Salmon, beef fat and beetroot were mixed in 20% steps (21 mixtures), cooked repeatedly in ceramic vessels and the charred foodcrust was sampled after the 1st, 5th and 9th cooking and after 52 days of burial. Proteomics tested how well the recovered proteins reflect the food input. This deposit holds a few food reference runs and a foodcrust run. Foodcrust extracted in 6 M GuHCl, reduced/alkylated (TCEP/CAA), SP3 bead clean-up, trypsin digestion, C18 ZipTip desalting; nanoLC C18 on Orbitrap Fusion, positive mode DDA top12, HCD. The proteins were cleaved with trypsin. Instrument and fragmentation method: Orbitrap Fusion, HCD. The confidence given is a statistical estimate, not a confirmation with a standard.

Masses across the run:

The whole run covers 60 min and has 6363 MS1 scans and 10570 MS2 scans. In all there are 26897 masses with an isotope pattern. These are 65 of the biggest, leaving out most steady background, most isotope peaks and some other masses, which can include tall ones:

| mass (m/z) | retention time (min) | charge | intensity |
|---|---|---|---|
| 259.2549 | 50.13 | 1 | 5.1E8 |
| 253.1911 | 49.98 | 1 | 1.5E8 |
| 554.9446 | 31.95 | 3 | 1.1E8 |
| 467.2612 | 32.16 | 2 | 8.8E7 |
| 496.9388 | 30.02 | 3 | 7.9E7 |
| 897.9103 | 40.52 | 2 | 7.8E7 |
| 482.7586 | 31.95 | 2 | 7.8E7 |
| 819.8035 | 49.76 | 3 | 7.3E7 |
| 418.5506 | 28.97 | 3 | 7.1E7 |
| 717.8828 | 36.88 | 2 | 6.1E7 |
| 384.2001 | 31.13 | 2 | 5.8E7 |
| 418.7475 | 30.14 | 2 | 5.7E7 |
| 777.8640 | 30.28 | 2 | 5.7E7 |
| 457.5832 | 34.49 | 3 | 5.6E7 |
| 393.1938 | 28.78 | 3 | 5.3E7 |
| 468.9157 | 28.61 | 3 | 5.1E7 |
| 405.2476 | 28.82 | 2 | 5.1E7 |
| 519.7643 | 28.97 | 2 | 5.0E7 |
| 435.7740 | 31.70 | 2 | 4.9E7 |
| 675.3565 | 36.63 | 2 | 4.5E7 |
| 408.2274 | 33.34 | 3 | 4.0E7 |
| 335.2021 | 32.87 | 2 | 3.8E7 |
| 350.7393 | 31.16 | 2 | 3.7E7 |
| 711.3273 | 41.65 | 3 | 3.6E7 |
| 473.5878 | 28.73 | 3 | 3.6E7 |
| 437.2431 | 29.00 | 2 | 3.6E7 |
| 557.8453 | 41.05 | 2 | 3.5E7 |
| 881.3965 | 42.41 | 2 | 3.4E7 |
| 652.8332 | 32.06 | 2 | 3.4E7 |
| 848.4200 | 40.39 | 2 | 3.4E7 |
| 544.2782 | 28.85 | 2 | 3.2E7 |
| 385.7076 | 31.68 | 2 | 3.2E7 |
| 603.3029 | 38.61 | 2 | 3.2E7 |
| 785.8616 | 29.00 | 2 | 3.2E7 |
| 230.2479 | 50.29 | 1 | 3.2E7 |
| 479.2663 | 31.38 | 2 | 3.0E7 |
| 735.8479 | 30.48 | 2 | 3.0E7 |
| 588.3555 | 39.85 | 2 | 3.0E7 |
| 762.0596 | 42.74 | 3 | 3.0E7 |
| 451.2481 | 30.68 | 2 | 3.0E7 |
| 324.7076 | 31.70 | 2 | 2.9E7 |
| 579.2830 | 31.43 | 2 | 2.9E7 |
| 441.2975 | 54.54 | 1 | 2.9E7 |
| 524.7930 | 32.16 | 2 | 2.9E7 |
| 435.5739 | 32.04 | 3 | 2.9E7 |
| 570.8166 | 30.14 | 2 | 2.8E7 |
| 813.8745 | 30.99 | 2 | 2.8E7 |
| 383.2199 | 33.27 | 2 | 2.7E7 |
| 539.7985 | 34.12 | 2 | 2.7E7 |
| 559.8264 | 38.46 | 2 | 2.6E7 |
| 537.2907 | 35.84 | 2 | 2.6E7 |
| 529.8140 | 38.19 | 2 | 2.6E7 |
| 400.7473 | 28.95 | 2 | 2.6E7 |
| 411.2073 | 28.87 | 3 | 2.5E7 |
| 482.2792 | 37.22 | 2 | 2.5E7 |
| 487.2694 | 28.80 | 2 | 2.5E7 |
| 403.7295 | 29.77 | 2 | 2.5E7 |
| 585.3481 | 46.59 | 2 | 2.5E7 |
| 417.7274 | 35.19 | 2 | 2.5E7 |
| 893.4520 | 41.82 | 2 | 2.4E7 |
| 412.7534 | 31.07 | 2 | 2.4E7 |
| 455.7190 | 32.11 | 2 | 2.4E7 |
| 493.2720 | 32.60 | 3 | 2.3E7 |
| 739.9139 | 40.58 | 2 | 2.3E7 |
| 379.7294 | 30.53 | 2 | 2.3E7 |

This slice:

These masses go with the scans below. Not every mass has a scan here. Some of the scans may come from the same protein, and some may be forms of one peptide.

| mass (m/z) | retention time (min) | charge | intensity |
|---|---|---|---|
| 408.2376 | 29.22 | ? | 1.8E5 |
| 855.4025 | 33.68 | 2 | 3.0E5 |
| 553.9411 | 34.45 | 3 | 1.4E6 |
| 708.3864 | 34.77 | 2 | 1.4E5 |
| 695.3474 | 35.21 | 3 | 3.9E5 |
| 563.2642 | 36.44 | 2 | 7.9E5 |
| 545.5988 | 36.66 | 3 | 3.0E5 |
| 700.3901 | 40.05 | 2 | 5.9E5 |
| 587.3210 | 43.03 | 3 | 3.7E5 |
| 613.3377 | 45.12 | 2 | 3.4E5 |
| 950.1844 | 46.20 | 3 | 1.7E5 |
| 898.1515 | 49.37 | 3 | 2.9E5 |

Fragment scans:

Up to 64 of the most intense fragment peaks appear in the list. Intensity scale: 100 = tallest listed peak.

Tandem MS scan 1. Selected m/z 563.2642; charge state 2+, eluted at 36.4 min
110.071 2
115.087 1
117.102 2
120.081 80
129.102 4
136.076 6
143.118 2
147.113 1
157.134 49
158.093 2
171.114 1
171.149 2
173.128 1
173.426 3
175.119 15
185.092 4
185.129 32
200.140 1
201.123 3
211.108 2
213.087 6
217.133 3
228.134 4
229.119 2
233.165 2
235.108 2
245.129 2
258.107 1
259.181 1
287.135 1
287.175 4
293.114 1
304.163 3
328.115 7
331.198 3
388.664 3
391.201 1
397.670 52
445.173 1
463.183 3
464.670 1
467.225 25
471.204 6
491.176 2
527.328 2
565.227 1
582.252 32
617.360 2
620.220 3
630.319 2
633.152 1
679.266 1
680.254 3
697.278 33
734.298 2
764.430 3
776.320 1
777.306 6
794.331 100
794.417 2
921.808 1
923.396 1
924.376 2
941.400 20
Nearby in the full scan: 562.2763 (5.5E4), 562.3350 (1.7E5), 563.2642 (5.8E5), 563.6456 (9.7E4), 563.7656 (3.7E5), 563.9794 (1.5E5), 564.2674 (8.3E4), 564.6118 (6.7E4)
Peptide call: ALFPDDYER
Estimated probability: 99%
Peak labels: F immonium = 120.08 | Y immonium = 136.08 | a2 = 157.13 | y1-NH3 = 158.09 | y1 = 175.12 | internal-PD-CO = 185.09 | b2 = 185.13 | internal-PD = 213.09 | internal-FP-CO = 217.13 | internal-FP = 245.13 | y2-NH3 = 287.14 | internal-YE = 293.11 | y2 = 304.16 | internal-PDD = 328.12 | y6-H2O 2+ = 388.66 | y6 2+ = 397.67 | y3 = 467.23 | y7 2+ = 471.20 | internal-PDDY = 491.18 | y4-NH3 = 565.23 | y4 = 582.25 | internal-PDDYE = 620.22 | y5-H2O = 679.27 | y5-NH3 = 680.25 | y5 = 697.28 | y6-H2O = 776.32 | y6-NH3 = 777.31 | y6 = 794.33 | y7-H2O = 923.40 | y7-NH3 = 924.38 | y7 = 941.40

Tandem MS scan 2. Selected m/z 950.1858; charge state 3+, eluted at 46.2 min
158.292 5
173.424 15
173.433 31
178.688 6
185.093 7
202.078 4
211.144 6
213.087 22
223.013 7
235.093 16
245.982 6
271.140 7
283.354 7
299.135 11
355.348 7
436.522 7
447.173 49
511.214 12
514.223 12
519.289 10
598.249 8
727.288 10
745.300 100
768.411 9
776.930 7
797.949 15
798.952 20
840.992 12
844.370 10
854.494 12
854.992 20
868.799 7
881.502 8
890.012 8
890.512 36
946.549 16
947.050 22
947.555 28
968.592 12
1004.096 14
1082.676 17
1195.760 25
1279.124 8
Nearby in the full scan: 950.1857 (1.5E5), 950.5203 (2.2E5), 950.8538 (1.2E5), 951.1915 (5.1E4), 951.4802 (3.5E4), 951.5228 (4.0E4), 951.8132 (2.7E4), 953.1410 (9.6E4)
Peptide call: RITKLDQILLN[Deamidated]GNNIAILVPGGSPDSE
Estimated probability: 55%
Alternatives: RITKLDQ[Deamidated]ILLNGNNIAILVPGGSPDSE (10%); RITKLDQILLNGNN[Deamidated]IAILVPGGSPDSE (10%); RITKLDQILLNGN[Deamidated]NIAILVPGGSPDSE (10%); other (15%)
Localization is not certain.
Peak labels (first sequence): y2 = 235.09 | internal-PGGS = 299.14 | y4 = 447.17 | internal-PGGSPD = 511.21 | y8-H2O = 727.29 | y8 = 745.30 | b14 2+ = 797.95 | y9 = 844.37 | b15 2+ = 854.49 | b15 2+ 13C = 854.99 | b16-NH3 2+ = 881.50 | b16 2+ = 890.01 | b17 2+ = 946.55 | b17 2+ 13C = 947.05 | b17 2+ 13C2 = 947.56 | b8 = 968.59

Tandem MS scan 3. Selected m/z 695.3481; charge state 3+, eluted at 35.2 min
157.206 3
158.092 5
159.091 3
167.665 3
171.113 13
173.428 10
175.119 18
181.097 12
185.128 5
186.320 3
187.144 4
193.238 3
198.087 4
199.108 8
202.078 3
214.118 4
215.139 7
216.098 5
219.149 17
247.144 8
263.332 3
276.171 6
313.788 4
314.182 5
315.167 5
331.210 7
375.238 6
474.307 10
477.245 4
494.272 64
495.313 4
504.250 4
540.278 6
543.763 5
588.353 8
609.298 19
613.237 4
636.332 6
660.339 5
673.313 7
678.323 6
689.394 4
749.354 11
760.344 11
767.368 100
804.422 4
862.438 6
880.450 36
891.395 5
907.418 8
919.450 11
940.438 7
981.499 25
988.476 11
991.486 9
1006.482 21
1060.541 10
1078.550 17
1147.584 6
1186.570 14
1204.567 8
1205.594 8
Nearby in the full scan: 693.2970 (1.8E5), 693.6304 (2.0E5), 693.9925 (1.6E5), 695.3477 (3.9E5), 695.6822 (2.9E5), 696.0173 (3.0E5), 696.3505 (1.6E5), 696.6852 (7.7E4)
Peptide call: VFKVNTDDSPTIASDYGVR
Estimated probability: 99%
Peak labels: y1-NH3 = 158.09 | internal-PT-CO = 171.11 | y1 = 175.12 | internal-PT-H2O = 181.10 | internal-IA = 185.13 | internal-TI-CO = 187.14 | internal-NT-H2O = 198.09 | internal-PT = 199.11 | internal-VN = 214.12 | internal-TI = 215.14 | internal-NT = 216.10 | a2 = 219.15 | b2 = 247.14 | internal-FK = 276.17 | y3-NH3 = 314.18 | internal-VNT = 315.17 | y3 = 331.21 | b3 = 375.24 | b4 = 474.31 | y4-NH3 = 477.25 | y4 = 494.27 | b10-NH3 2+ = 543.76 | b5 = 588.35 | y5 = 609.30 | y6-H2O = 678.32 | b6 = 689.39 | y7-H2O = 749.35 | y7 = 767.37 | b7 = 804.42 | y8-H2O = 862.44 | y8 = 880.45 | b8 = 919.45 | y9 = 981.50 | b9-H2O = 988.48 | b9 = 1006.48 | y10-H2O = 1060.54 | y10 = 1078.55 | y11-H2O = 1147.58 | b11-H2O = 1186.57

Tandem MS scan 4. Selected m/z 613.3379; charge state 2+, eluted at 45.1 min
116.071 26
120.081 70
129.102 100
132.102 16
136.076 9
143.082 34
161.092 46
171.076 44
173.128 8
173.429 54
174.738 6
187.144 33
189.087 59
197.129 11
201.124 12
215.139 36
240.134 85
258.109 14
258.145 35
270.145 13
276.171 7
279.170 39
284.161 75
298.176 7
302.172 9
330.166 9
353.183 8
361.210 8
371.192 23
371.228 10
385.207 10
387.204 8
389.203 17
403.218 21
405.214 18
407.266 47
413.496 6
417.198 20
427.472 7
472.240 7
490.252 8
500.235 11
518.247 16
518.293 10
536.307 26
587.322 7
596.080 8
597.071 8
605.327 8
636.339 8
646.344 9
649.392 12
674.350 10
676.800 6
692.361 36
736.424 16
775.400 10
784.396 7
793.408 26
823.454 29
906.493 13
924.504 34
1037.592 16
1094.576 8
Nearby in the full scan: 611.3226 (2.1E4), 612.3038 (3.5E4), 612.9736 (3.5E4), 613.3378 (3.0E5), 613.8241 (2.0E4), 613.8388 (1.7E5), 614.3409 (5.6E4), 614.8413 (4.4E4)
Peptide call: STLTSSIEKFL
Estimated probability: 99%
Peak labels: F immonium = 120.08 | y1 = 132.10 | a2 = 161.09 | b2-H2O = 171.08 | internal-SI-CO = 173.13 | internal-TL-CO = 187.14 | b2 = 189.09 | internal-TL-H2O = 197.13 | internal-SI = 201.12 | internal-TL = 215.14 | internal-EK-H2O = 240.13 | internal-EK = 258.15 | internal-KF = 276.17 | y2 = 279.17 | b3-H2O = 284.16 | b3 = 302.17 | internal-SIE = 330.17 | internal-IEK = 371.23 | b4-H2O = 385.21 | internal-EKF-H2O = 387.20 | internal-LTSS = 389.20 | b4 = 403.22 | internal-EKF = 405.21 | y3 = 407.27 | internal-SSIE = 417.20 | b5-H2O = 472.24 | b5 = 490.25 | y4-H2O = 518.29 | y4 = 536.31 | y5 = 649.39 | y6 = 736.42 | y7 = 823.45 | y8-H2O = 906.49 | y8 = 924.50 | y9 = 1037.59 | b10 = 1094.58

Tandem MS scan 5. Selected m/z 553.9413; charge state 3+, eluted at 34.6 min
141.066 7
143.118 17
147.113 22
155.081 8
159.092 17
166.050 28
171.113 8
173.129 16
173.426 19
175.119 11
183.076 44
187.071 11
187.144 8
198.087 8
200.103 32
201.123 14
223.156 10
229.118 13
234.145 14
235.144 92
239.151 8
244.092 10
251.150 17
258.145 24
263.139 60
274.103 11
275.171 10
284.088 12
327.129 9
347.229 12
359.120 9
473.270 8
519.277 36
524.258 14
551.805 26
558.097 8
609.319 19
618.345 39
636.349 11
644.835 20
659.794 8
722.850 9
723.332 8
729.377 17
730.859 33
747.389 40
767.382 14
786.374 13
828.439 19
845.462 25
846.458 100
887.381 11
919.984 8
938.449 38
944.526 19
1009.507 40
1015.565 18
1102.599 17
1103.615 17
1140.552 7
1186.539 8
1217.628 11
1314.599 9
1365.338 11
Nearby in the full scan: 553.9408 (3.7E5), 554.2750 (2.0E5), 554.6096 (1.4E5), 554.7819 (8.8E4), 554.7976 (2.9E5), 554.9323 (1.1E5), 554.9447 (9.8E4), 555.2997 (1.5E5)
Peptide call: unknown

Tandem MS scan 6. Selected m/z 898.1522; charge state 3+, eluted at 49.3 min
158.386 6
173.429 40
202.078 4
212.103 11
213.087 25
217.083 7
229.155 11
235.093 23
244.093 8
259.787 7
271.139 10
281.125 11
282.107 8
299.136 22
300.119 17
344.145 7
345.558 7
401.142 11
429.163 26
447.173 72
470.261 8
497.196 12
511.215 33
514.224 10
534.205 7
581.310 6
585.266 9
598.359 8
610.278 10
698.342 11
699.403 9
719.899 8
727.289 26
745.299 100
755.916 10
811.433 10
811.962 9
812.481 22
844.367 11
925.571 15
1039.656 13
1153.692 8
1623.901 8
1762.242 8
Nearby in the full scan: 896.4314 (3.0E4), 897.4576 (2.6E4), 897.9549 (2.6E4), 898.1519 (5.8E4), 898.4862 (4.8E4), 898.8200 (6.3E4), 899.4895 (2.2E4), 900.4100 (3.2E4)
Peptide call: ITKLDQILLN[Deamidated]GNNIAILVPGGSPDSE
Estimated probability: 70%
Alternatives: other (30%)
Peak labels: internal-PGG = 212.10 | internal-PD = 213.09 | y2-H2O = 217.08 | y2 = 235.09 | internal-DQ = 244.09 | internal-SPD-H2O = 282.11 | internal-PGGS = 299.14 | internal-SPD = 300.12 | internal-N[Deamidated]GNN = 401.14 | y4-H2O = 429.16 | y4 = 447.17 | internal-LDQI = 470.26 | internal-PGGSPD = 511.22 | y5 = 534.21 | b6 = 699.40 | b13 2+ = 719.90 | y8-H2O = 727.29 | y8 = 745.30 | b15 2+ = 811.96 | b7 = 812.48 | y9 = 844.37 | b8 = 925.57 | b10 = 1153.69

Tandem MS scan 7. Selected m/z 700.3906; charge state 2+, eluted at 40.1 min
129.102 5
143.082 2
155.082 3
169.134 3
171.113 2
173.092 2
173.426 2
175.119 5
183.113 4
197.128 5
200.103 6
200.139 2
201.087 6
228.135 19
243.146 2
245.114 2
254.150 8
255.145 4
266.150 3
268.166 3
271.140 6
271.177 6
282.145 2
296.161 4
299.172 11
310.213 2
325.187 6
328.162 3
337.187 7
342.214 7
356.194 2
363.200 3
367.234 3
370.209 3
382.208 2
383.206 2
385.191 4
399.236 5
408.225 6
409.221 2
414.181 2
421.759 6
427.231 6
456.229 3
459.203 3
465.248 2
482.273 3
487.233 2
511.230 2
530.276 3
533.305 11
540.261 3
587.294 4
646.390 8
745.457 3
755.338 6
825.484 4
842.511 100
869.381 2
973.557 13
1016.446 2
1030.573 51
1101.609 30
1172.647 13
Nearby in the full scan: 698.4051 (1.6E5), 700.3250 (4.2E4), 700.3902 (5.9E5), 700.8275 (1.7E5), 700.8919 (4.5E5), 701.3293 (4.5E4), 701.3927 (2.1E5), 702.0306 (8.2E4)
Peptide call: AGVAAGMPVIGLSTR
Estimated probability: 99%
Peak labels: internal-AA = 143.08 | internal-PV-CO = 169.13 | internal-VA = 171.11 | y1 = 175.12 | internal-PV = 197.13 | internal-AAG = 200.10 | a3 = 200.14 | b3 = 228.14 | a4 = 271.18 | b4 = 299.17 | internal-PVI = 310.21 | a5 = 342.21 | y3 = 363.20 | internal-PVIG = 367.23 | b5 = 370.21 | internal-GMPV = 385.19 | a6 = 399.24 | b6-H2O = 409.22 | y8 2+ = 421.76 | b6 = 427.23 | y5 = 533.31 | b7-H2O = 540.26 | y6 = 646.39 | y7 = 745.46 | y8-NH3 = 825.48 | y8 = 842.51 | y9 = 973.56 | y10 = 1030.57 | y11 = 1101.61 | y12 = 1172.65

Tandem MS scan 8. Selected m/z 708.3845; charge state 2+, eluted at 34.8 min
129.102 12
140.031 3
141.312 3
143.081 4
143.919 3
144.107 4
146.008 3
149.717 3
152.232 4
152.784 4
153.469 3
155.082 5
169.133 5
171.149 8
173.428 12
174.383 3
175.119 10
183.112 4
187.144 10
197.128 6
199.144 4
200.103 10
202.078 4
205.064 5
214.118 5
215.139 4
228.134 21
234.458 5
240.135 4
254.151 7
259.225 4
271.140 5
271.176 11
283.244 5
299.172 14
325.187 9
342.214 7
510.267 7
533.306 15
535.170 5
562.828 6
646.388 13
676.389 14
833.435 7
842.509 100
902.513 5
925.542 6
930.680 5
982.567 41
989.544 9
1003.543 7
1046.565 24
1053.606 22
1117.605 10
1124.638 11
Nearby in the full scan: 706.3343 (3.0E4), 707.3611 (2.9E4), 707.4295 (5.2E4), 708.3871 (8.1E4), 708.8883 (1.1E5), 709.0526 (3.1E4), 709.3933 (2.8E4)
Relative to scan 7, the neutral mass is about 15.99 Da heavier. Recurring here: that scan's b3, b4, y1, y5, y6 and y8. Moved by the same mass: that scan's y9 to 989.54, y10 to 1046.57, y11 to 1117.61.
Peptide call: AGVAAGM[Oxidation]PVIGLSTR
Estimated probability: 99%
Peak labels: y1 = 175.12 | internal-AAG = 200.10 | b3 = 228.13 | a4 = 271.18 | b4 = 299.17 | b7-CH4SO = 510.27 | y5 = 533.31 | y6 = 646.39 | precursor-CH4SO 2+ = 676.39 | y8 = 842.51 | y9-CH4SO = 925.54 | y10-CH4SO = 982.57 | y9 = 989.54 | y10 = 1046.57 | y11-CH4SO = 1053.61 | y11 = 1117.61 | y12-CH4SO = 1124.64

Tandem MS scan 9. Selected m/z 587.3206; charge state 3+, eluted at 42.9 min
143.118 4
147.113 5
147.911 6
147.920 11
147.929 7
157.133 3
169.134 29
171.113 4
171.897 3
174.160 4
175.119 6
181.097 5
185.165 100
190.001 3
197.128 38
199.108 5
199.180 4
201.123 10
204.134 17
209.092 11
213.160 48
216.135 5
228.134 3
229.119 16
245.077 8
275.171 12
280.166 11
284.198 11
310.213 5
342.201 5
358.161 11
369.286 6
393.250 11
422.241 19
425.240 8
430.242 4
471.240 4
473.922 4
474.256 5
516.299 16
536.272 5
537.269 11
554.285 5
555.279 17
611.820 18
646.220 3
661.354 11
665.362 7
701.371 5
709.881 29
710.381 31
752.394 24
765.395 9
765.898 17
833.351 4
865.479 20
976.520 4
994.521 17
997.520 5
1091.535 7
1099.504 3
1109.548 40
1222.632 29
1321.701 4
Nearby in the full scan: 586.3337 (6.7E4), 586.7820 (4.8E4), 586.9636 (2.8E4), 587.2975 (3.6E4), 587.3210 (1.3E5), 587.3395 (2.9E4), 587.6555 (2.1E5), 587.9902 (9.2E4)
Peptide call: IVEPVIDELSKDFAGK
Estimated probability: 99%
Peak labels: y1 = 147.11 | internal-PV-CO = 169.13 | a2 = 185.17 | internal-PV = 197.13 | internal-LS = 201.12 | y2 = 204.13 | b2 = 213.16 | internal-SK = 216.14 | internal-VE = 229.12 | internal-DE = 245.08 | y3 = 275.17 | internal-PVI = 310.21 | b3 = 342.20 | internal-IDE = 358.16 | y4 = 422.24 | internal-VEPV = 425.24 | y5 = 537.27 | internal-PVIDE = 554.29 | y10 2+ = 555.28 | y11 2+ = 611.82 | y12 2+ = 661.35 | y6 = 665.36 | y13-NH3 2+ = 701.37 | y13 2+ = 709.88 | y13 2+ 13C = 710.38 | y7 = 752.39 | y14-H2O 2+ = 765.40 | y8 = 865.48 | y9-H2O = 976.52 | y9 = 994.52 | y10-H2O = 1091.54 | y10 = 1109.55 | y11 = 1222.63 | y12 = 1321.70

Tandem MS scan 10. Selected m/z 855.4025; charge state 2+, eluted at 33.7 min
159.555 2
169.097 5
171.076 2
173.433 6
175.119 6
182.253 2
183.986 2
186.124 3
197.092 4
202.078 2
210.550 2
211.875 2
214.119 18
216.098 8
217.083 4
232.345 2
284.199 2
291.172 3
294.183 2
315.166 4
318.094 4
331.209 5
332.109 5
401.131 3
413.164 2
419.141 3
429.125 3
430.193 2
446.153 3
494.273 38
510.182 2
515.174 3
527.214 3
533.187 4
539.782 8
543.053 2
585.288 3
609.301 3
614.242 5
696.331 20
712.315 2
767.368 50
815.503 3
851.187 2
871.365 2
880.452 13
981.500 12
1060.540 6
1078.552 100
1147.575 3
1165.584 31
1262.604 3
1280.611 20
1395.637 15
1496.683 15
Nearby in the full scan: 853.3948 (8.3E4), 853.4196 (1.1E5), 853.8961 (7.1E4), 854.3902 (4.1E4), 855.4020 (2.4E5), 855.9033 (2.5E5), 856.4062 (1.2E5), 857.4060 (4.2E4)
Compared with scan 3, this peptide measures about 374.23 Da lighter. Shared peaks include that scan's y1, y3, y4, y5, y7, y8, y9 and y10. Moved by the same mass: scan 3's b5 to 214.12 (b2 here), b6 to 315.17 (b3 here), b7 to 430.19 (b4 here).
Peptide call: VNTDDSPTIASDYGVR
Estimated probability: 99%
Peak labels: y1 = 175.12 | a2 = 186.12 | b2-NH3 = 197.09 | b2 = 214.12 | internal-NT = 216.10 | internal-TD = 217.08 | b3 = 315.17 | internal-DDS = 318.09 | y3 = 331.21 | internal-TDD = 332.11 | b4-NH3 = 413.16 | internal-TDDS = 419.14 | b4 = 430.19 | internal-NTDD = 446.15 | y4 = 494.27 | b5-H2O = 527.21 | y10 2+ = 539.78 | internal-PTIASD = 585.29 | y5 = 609.30 | b6-H2O = 614.24 | y6 = 696.33 | y7 = 767.37 | y8 = 880.45 | y9 = 981.50 | y10-H2O = 1060.54 | y10 = 1078.55 | y11-H2O = 1147.58 | y11 = 1165.58 | y12-H2O = 1262.60 | y12 = 1280.61 | y13 = 1395.64 | y14 = 1496.68

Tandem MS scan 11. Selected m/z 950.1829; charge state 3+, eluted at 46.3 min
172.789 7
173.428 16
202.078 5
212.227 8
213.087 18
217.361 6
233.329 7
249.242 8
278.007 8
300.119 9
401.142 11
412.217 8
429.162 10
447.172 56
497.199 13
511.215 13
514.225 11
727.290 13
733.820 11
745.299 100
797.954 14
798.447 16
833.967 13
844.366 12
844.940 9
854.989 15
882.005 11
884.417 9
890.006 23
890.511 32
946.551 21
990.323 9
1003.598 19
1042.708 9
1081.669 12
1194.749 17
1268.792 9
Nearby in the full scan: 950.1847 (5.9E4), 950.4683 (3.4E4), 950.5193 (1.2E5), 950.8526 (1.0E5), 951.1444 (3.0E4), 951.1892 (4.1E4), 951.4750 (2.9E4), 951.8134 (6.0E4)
Peptide call: RITKLDQILLN[Deamidated]GNNIAILVPGGSPDSE
Estimated probability: 60%
Alternatives: RITKLDQILLNGNN[Deamidated]IAILVPGGSPDSE (15%); RITKLDQILLNGN[Deamidated]NIAILVPGGSPDSE (10%); other (15%)
Localization is not certain.
Peak labels (first sequence): internal-PD = 213.09 | internal-SPD = 300.12 | internal-N[Deamidated]GNN = 401.14 | y4-H2O = 429.16 | y4 = 447.17 | internal-PGGSPD = 511.22 | y8-H2O = 727.29 | y8 = 745.30 | b14 2+ = 797.95 | y9 = 844.37 | b16 2+ = 890.01 | b16 2+ 13C = 890.51 | b17 2+ = 946.55 | b9 = 1081.67 | b10 = 1194.75

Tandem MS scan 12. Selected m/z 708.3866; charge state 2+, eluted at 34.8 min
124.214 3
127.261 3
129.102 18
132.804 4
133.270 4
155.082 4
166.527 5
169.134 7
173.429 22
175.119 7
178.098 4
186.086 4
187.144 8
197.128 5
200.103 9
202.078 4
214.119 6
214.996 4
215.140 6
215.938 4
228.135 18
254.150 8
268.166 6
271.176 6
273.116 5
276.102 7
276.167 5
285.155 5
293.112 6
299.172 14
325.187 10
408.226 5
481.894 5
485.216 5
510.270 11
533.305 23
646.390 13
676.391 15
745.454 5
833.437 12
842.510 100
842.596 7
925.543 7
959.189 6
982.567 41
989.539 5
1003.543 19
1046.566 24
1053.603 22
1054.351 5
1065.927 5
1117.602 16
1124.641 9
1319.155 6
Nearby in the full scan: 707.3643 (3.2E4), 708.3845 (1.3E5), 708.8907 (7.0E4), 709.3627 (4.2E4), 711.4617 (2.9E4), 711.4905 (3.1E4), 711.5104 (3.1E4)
The same precursor as scan 8 and at about the same time. Recurring here: that scan's b4, y1, y5, y6, y8, y9, y10 and y11.
Peptide call: AGVAAGM[Oxidation]PVIGLSTR
Estimated probability: 99%
Peak labels: y1 = 175.12 | internal-AAG = 200.10 | b3 = 228.14 | a4 = 271.18 | internal-AGM[Oxidation] = 276.10 | y2 = 276.17 | b4 = 299.17 | b7-CH4SO = 510.27 | y5 = 533.31 | y6 = 646.39 | precursor-CH4SO 2+ = 676.39 | y7 = 745.45 | y8 = 842.51 | y9-CH4SO = 925.54 | y10-CH4SO = 982.57 | y9 = 989.54 | y10 = 1046.57 | y11-CH4SO = 1053.60 | y11 = 1117.60 | y12-CH4SO = 1124.64

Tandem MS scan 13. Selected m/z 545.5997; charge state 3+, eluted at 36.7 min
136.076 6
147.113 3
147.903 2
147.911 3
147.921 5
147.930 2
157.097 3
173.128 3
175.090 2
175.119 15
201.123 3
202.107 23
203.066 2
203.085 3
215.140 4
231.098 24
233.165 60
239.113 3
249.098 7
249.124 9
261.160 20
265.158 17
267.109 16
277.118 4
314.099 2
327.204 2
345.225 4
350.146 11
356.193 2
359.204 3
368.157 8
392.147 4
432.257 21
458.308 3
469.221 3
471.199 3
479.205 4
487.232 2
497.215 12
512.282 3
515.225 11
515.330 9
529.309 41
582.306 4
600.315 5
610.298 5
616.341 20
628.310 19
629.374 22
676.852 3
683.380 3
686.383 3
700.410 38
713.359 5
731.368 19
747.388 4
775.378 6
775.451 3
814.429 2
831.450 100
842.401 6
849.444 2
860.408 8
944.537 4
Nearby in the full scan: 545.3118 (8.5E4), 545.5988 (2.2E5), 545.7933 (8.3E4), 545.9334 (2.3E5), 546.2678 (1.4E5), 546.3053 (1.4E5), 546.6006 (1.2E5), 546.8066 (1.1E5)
Peptide call: EHTFIFEDSPSGIR
Estimated probability: 99%
Peak labels: y1 = 175.12 | a2 = 239.11 | b2-H2O = 249.10 | y5 2+ = 265.16 | b2 = 267.11 | y3 = 345.23 | b3-H2O = 350.15 | b3 = 368.16 | internal-FED = 392.15 | y4 = 432.26 | a4 = 487.23 | b4-H2O = 497.22 | y5-NH3 = 512.28 | b4 = 515.23 | y5 = 529.31 | a5 = 600.32 | b5-H2O = 610.30 | y6 = 616.34 | b5 = 628.31 | y7-H2O = 713.36 | y7 = 731.37 | b6 = 775.38 | y8-H2O = 842.40 | y8 = 860.41

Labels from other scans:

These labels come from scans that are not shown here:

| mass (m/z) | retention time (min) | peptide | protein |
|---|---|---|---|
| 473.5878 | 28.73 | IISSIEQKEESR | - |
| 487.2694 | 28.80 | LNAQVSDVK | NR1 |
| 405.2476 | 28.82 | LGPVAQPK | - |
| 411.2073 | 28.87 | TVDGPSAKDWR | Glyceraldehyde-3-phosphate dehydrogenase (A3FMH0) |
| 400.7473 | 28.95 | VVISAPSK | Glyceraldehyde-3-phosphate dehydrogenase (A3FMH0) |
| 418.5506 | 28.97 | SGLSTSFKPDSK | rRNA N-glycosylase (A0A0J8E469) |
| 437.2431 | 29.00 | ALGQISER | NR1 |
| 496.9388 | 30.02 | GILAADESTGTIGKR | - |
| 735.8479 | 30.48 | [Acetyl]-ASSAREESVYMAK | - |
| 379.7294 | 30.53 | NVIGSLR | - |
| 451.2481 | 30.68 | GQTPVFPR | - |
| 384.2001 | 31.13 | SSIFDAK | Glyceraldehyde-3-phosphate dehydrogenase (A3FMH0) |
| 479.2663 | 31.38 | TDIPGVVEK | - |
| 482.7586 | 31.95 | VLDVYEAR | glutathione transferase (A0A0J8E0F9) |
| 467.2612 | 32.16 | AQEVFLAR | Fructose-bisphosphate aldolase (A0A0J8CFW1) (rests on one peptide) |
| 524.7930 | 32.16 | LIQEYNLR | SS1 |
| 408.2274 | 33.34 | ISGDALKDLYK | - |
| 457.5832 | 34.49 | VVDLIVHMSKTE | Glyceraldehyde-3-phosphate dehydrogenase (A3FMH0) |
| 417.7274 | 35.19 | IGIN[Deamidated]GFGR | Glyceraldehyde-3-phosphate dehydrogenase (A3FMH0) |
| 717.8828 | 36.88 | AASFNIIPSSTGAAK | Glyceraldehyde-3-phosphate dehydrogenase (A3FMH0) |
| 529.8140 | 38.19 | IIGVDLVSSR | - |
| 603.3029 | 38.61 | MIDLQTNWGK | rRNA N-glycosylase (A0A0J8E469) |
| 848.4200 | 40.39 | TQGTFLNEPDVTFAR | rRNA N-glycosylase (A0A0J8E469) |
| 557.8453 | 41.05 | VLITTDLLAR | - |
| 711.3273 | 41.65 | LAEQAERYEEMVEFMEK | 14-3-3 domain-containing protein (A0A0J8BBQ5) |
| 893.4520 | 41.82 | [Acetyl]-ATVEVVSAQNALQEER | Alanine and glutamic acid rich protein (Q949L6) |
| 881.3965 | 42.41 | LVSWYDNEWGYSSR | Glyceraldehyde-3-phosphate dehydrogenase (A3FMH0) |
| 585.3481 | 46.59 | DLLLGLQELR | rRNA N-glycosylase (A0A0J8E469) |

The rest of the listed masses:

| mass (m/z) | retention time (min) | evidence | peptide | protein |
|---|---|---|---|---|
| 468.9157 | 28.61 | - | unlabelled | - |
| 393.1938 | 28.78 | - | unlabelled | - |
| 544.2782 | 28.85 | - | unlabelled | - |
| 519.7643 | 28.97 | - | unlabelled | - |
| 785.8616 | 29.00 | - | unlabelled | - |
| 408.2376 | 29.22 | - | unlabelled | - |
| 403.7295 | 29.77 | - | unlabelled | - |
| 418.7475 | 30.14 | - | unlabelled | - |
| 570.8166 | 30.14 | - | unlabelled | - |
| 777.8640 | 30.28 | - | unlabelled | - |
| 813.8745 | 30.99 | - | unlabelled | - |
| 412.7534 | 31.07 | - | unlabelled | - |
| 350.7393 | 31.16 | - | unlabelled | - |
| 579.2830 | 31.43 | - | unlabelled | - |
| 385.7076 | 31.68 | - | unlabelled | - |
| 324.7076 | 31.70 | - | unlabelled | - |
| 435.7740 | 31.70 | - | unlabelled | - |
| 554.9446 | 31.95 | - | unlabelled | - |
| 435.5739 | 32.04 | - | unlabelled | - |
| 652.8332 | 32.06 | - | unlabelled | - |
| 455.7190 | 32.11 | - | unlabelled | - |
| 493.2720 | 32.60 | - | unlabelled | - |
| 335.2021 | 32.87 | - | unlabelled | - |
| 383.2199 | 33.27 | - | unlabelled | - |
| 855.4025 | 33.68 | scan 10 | VNTDDSPTIASDYGVR | Thioredoxin domain-containing protein (A0A0J8BDD0) |
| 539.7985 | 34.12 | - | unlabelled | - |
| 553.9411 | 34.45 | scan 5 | unlabelled | - |
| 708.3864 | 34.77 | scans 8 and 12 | AGVAAGM[Oxidation]PVIGLSTR | Haloacid dehalogenase-like hydrolase domain-containing protein Sgpp (A0A0J8E325) |
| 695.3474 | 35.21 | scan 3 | VFKVNTDDSPTIASDYGVR | Thioredoxin domain-containing protein (A0A0J8BDD0) |
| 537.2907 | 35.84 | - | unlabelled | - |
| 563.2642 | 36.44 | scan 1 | ALFPDDYER | Haloacid dehalogenase-like hydrolase domain-containing protein Sgpp (A0A0J8E325) |
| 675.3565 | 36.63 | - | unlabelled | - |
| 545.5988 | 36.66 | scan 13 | EHTFIFEDSPSGIR | Haloacid dehalogenase-like hydrolase domain-containing protein Sgpp (A0A0J8E325) |
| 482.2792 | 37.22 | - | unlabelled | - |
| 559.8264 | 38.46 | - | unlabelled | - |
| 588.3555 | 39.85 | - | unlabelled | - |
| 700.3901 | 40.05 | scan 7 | AGVAAGMPVIGLSTR | Haloacid dehalogenase-like hydrolase domain-containing protein Sgpp (A0A0J8E325) |
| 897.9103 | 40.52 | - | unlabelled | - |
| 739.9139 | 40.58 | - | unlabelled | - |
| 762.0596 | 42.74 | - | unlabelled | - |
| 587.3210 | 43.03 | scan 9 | IVEPVIDELSKDFAGK | Thioredoxin domain-containing protein (A0A0J8BDD0) |
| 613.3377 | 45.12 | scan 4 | STLTSSIEKFL | Thioredoxin domain-containing protein (A0A0J8BDD0) |
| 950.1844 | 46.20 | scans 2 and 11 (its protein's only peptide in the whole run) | RITKLDQILLN[Deamidated]GNNIAILVPGGSPDSE (site uncertain) | LSM5 (rests on one peptide) |
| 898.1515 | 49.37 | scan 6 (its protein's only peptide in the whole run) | ITKLDQILLN[Deamidated]GNNIAILVPGGSPDSE (uncertain) | LSM5, if the peptide is right (rests on one peptide) |
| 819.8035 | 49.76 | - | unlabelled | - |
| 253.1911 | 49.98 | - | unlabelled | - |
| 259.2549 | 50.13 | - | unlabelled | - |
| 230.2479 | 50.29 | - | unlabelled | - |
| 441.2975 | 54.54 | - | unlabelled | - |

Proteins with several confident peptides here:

- Scans 1, 7, 8, 12 and 13: 3 peptides of Haloacid dehalogenase-like hydrolase domain-containing protein Sgpp (BVRB_5g126610, A0A0J8E325). These scans cover residues 82-90 and 185-213 of its 256 residues.
- Scans 3, 4, 9 and 10: 4 peptides of Thioredoxin domain-containing protein (BVRB_4g096860, A0A0J8BDD0). These scans cover residues 116-131, 134-152 and 176-186 of its 186 residues.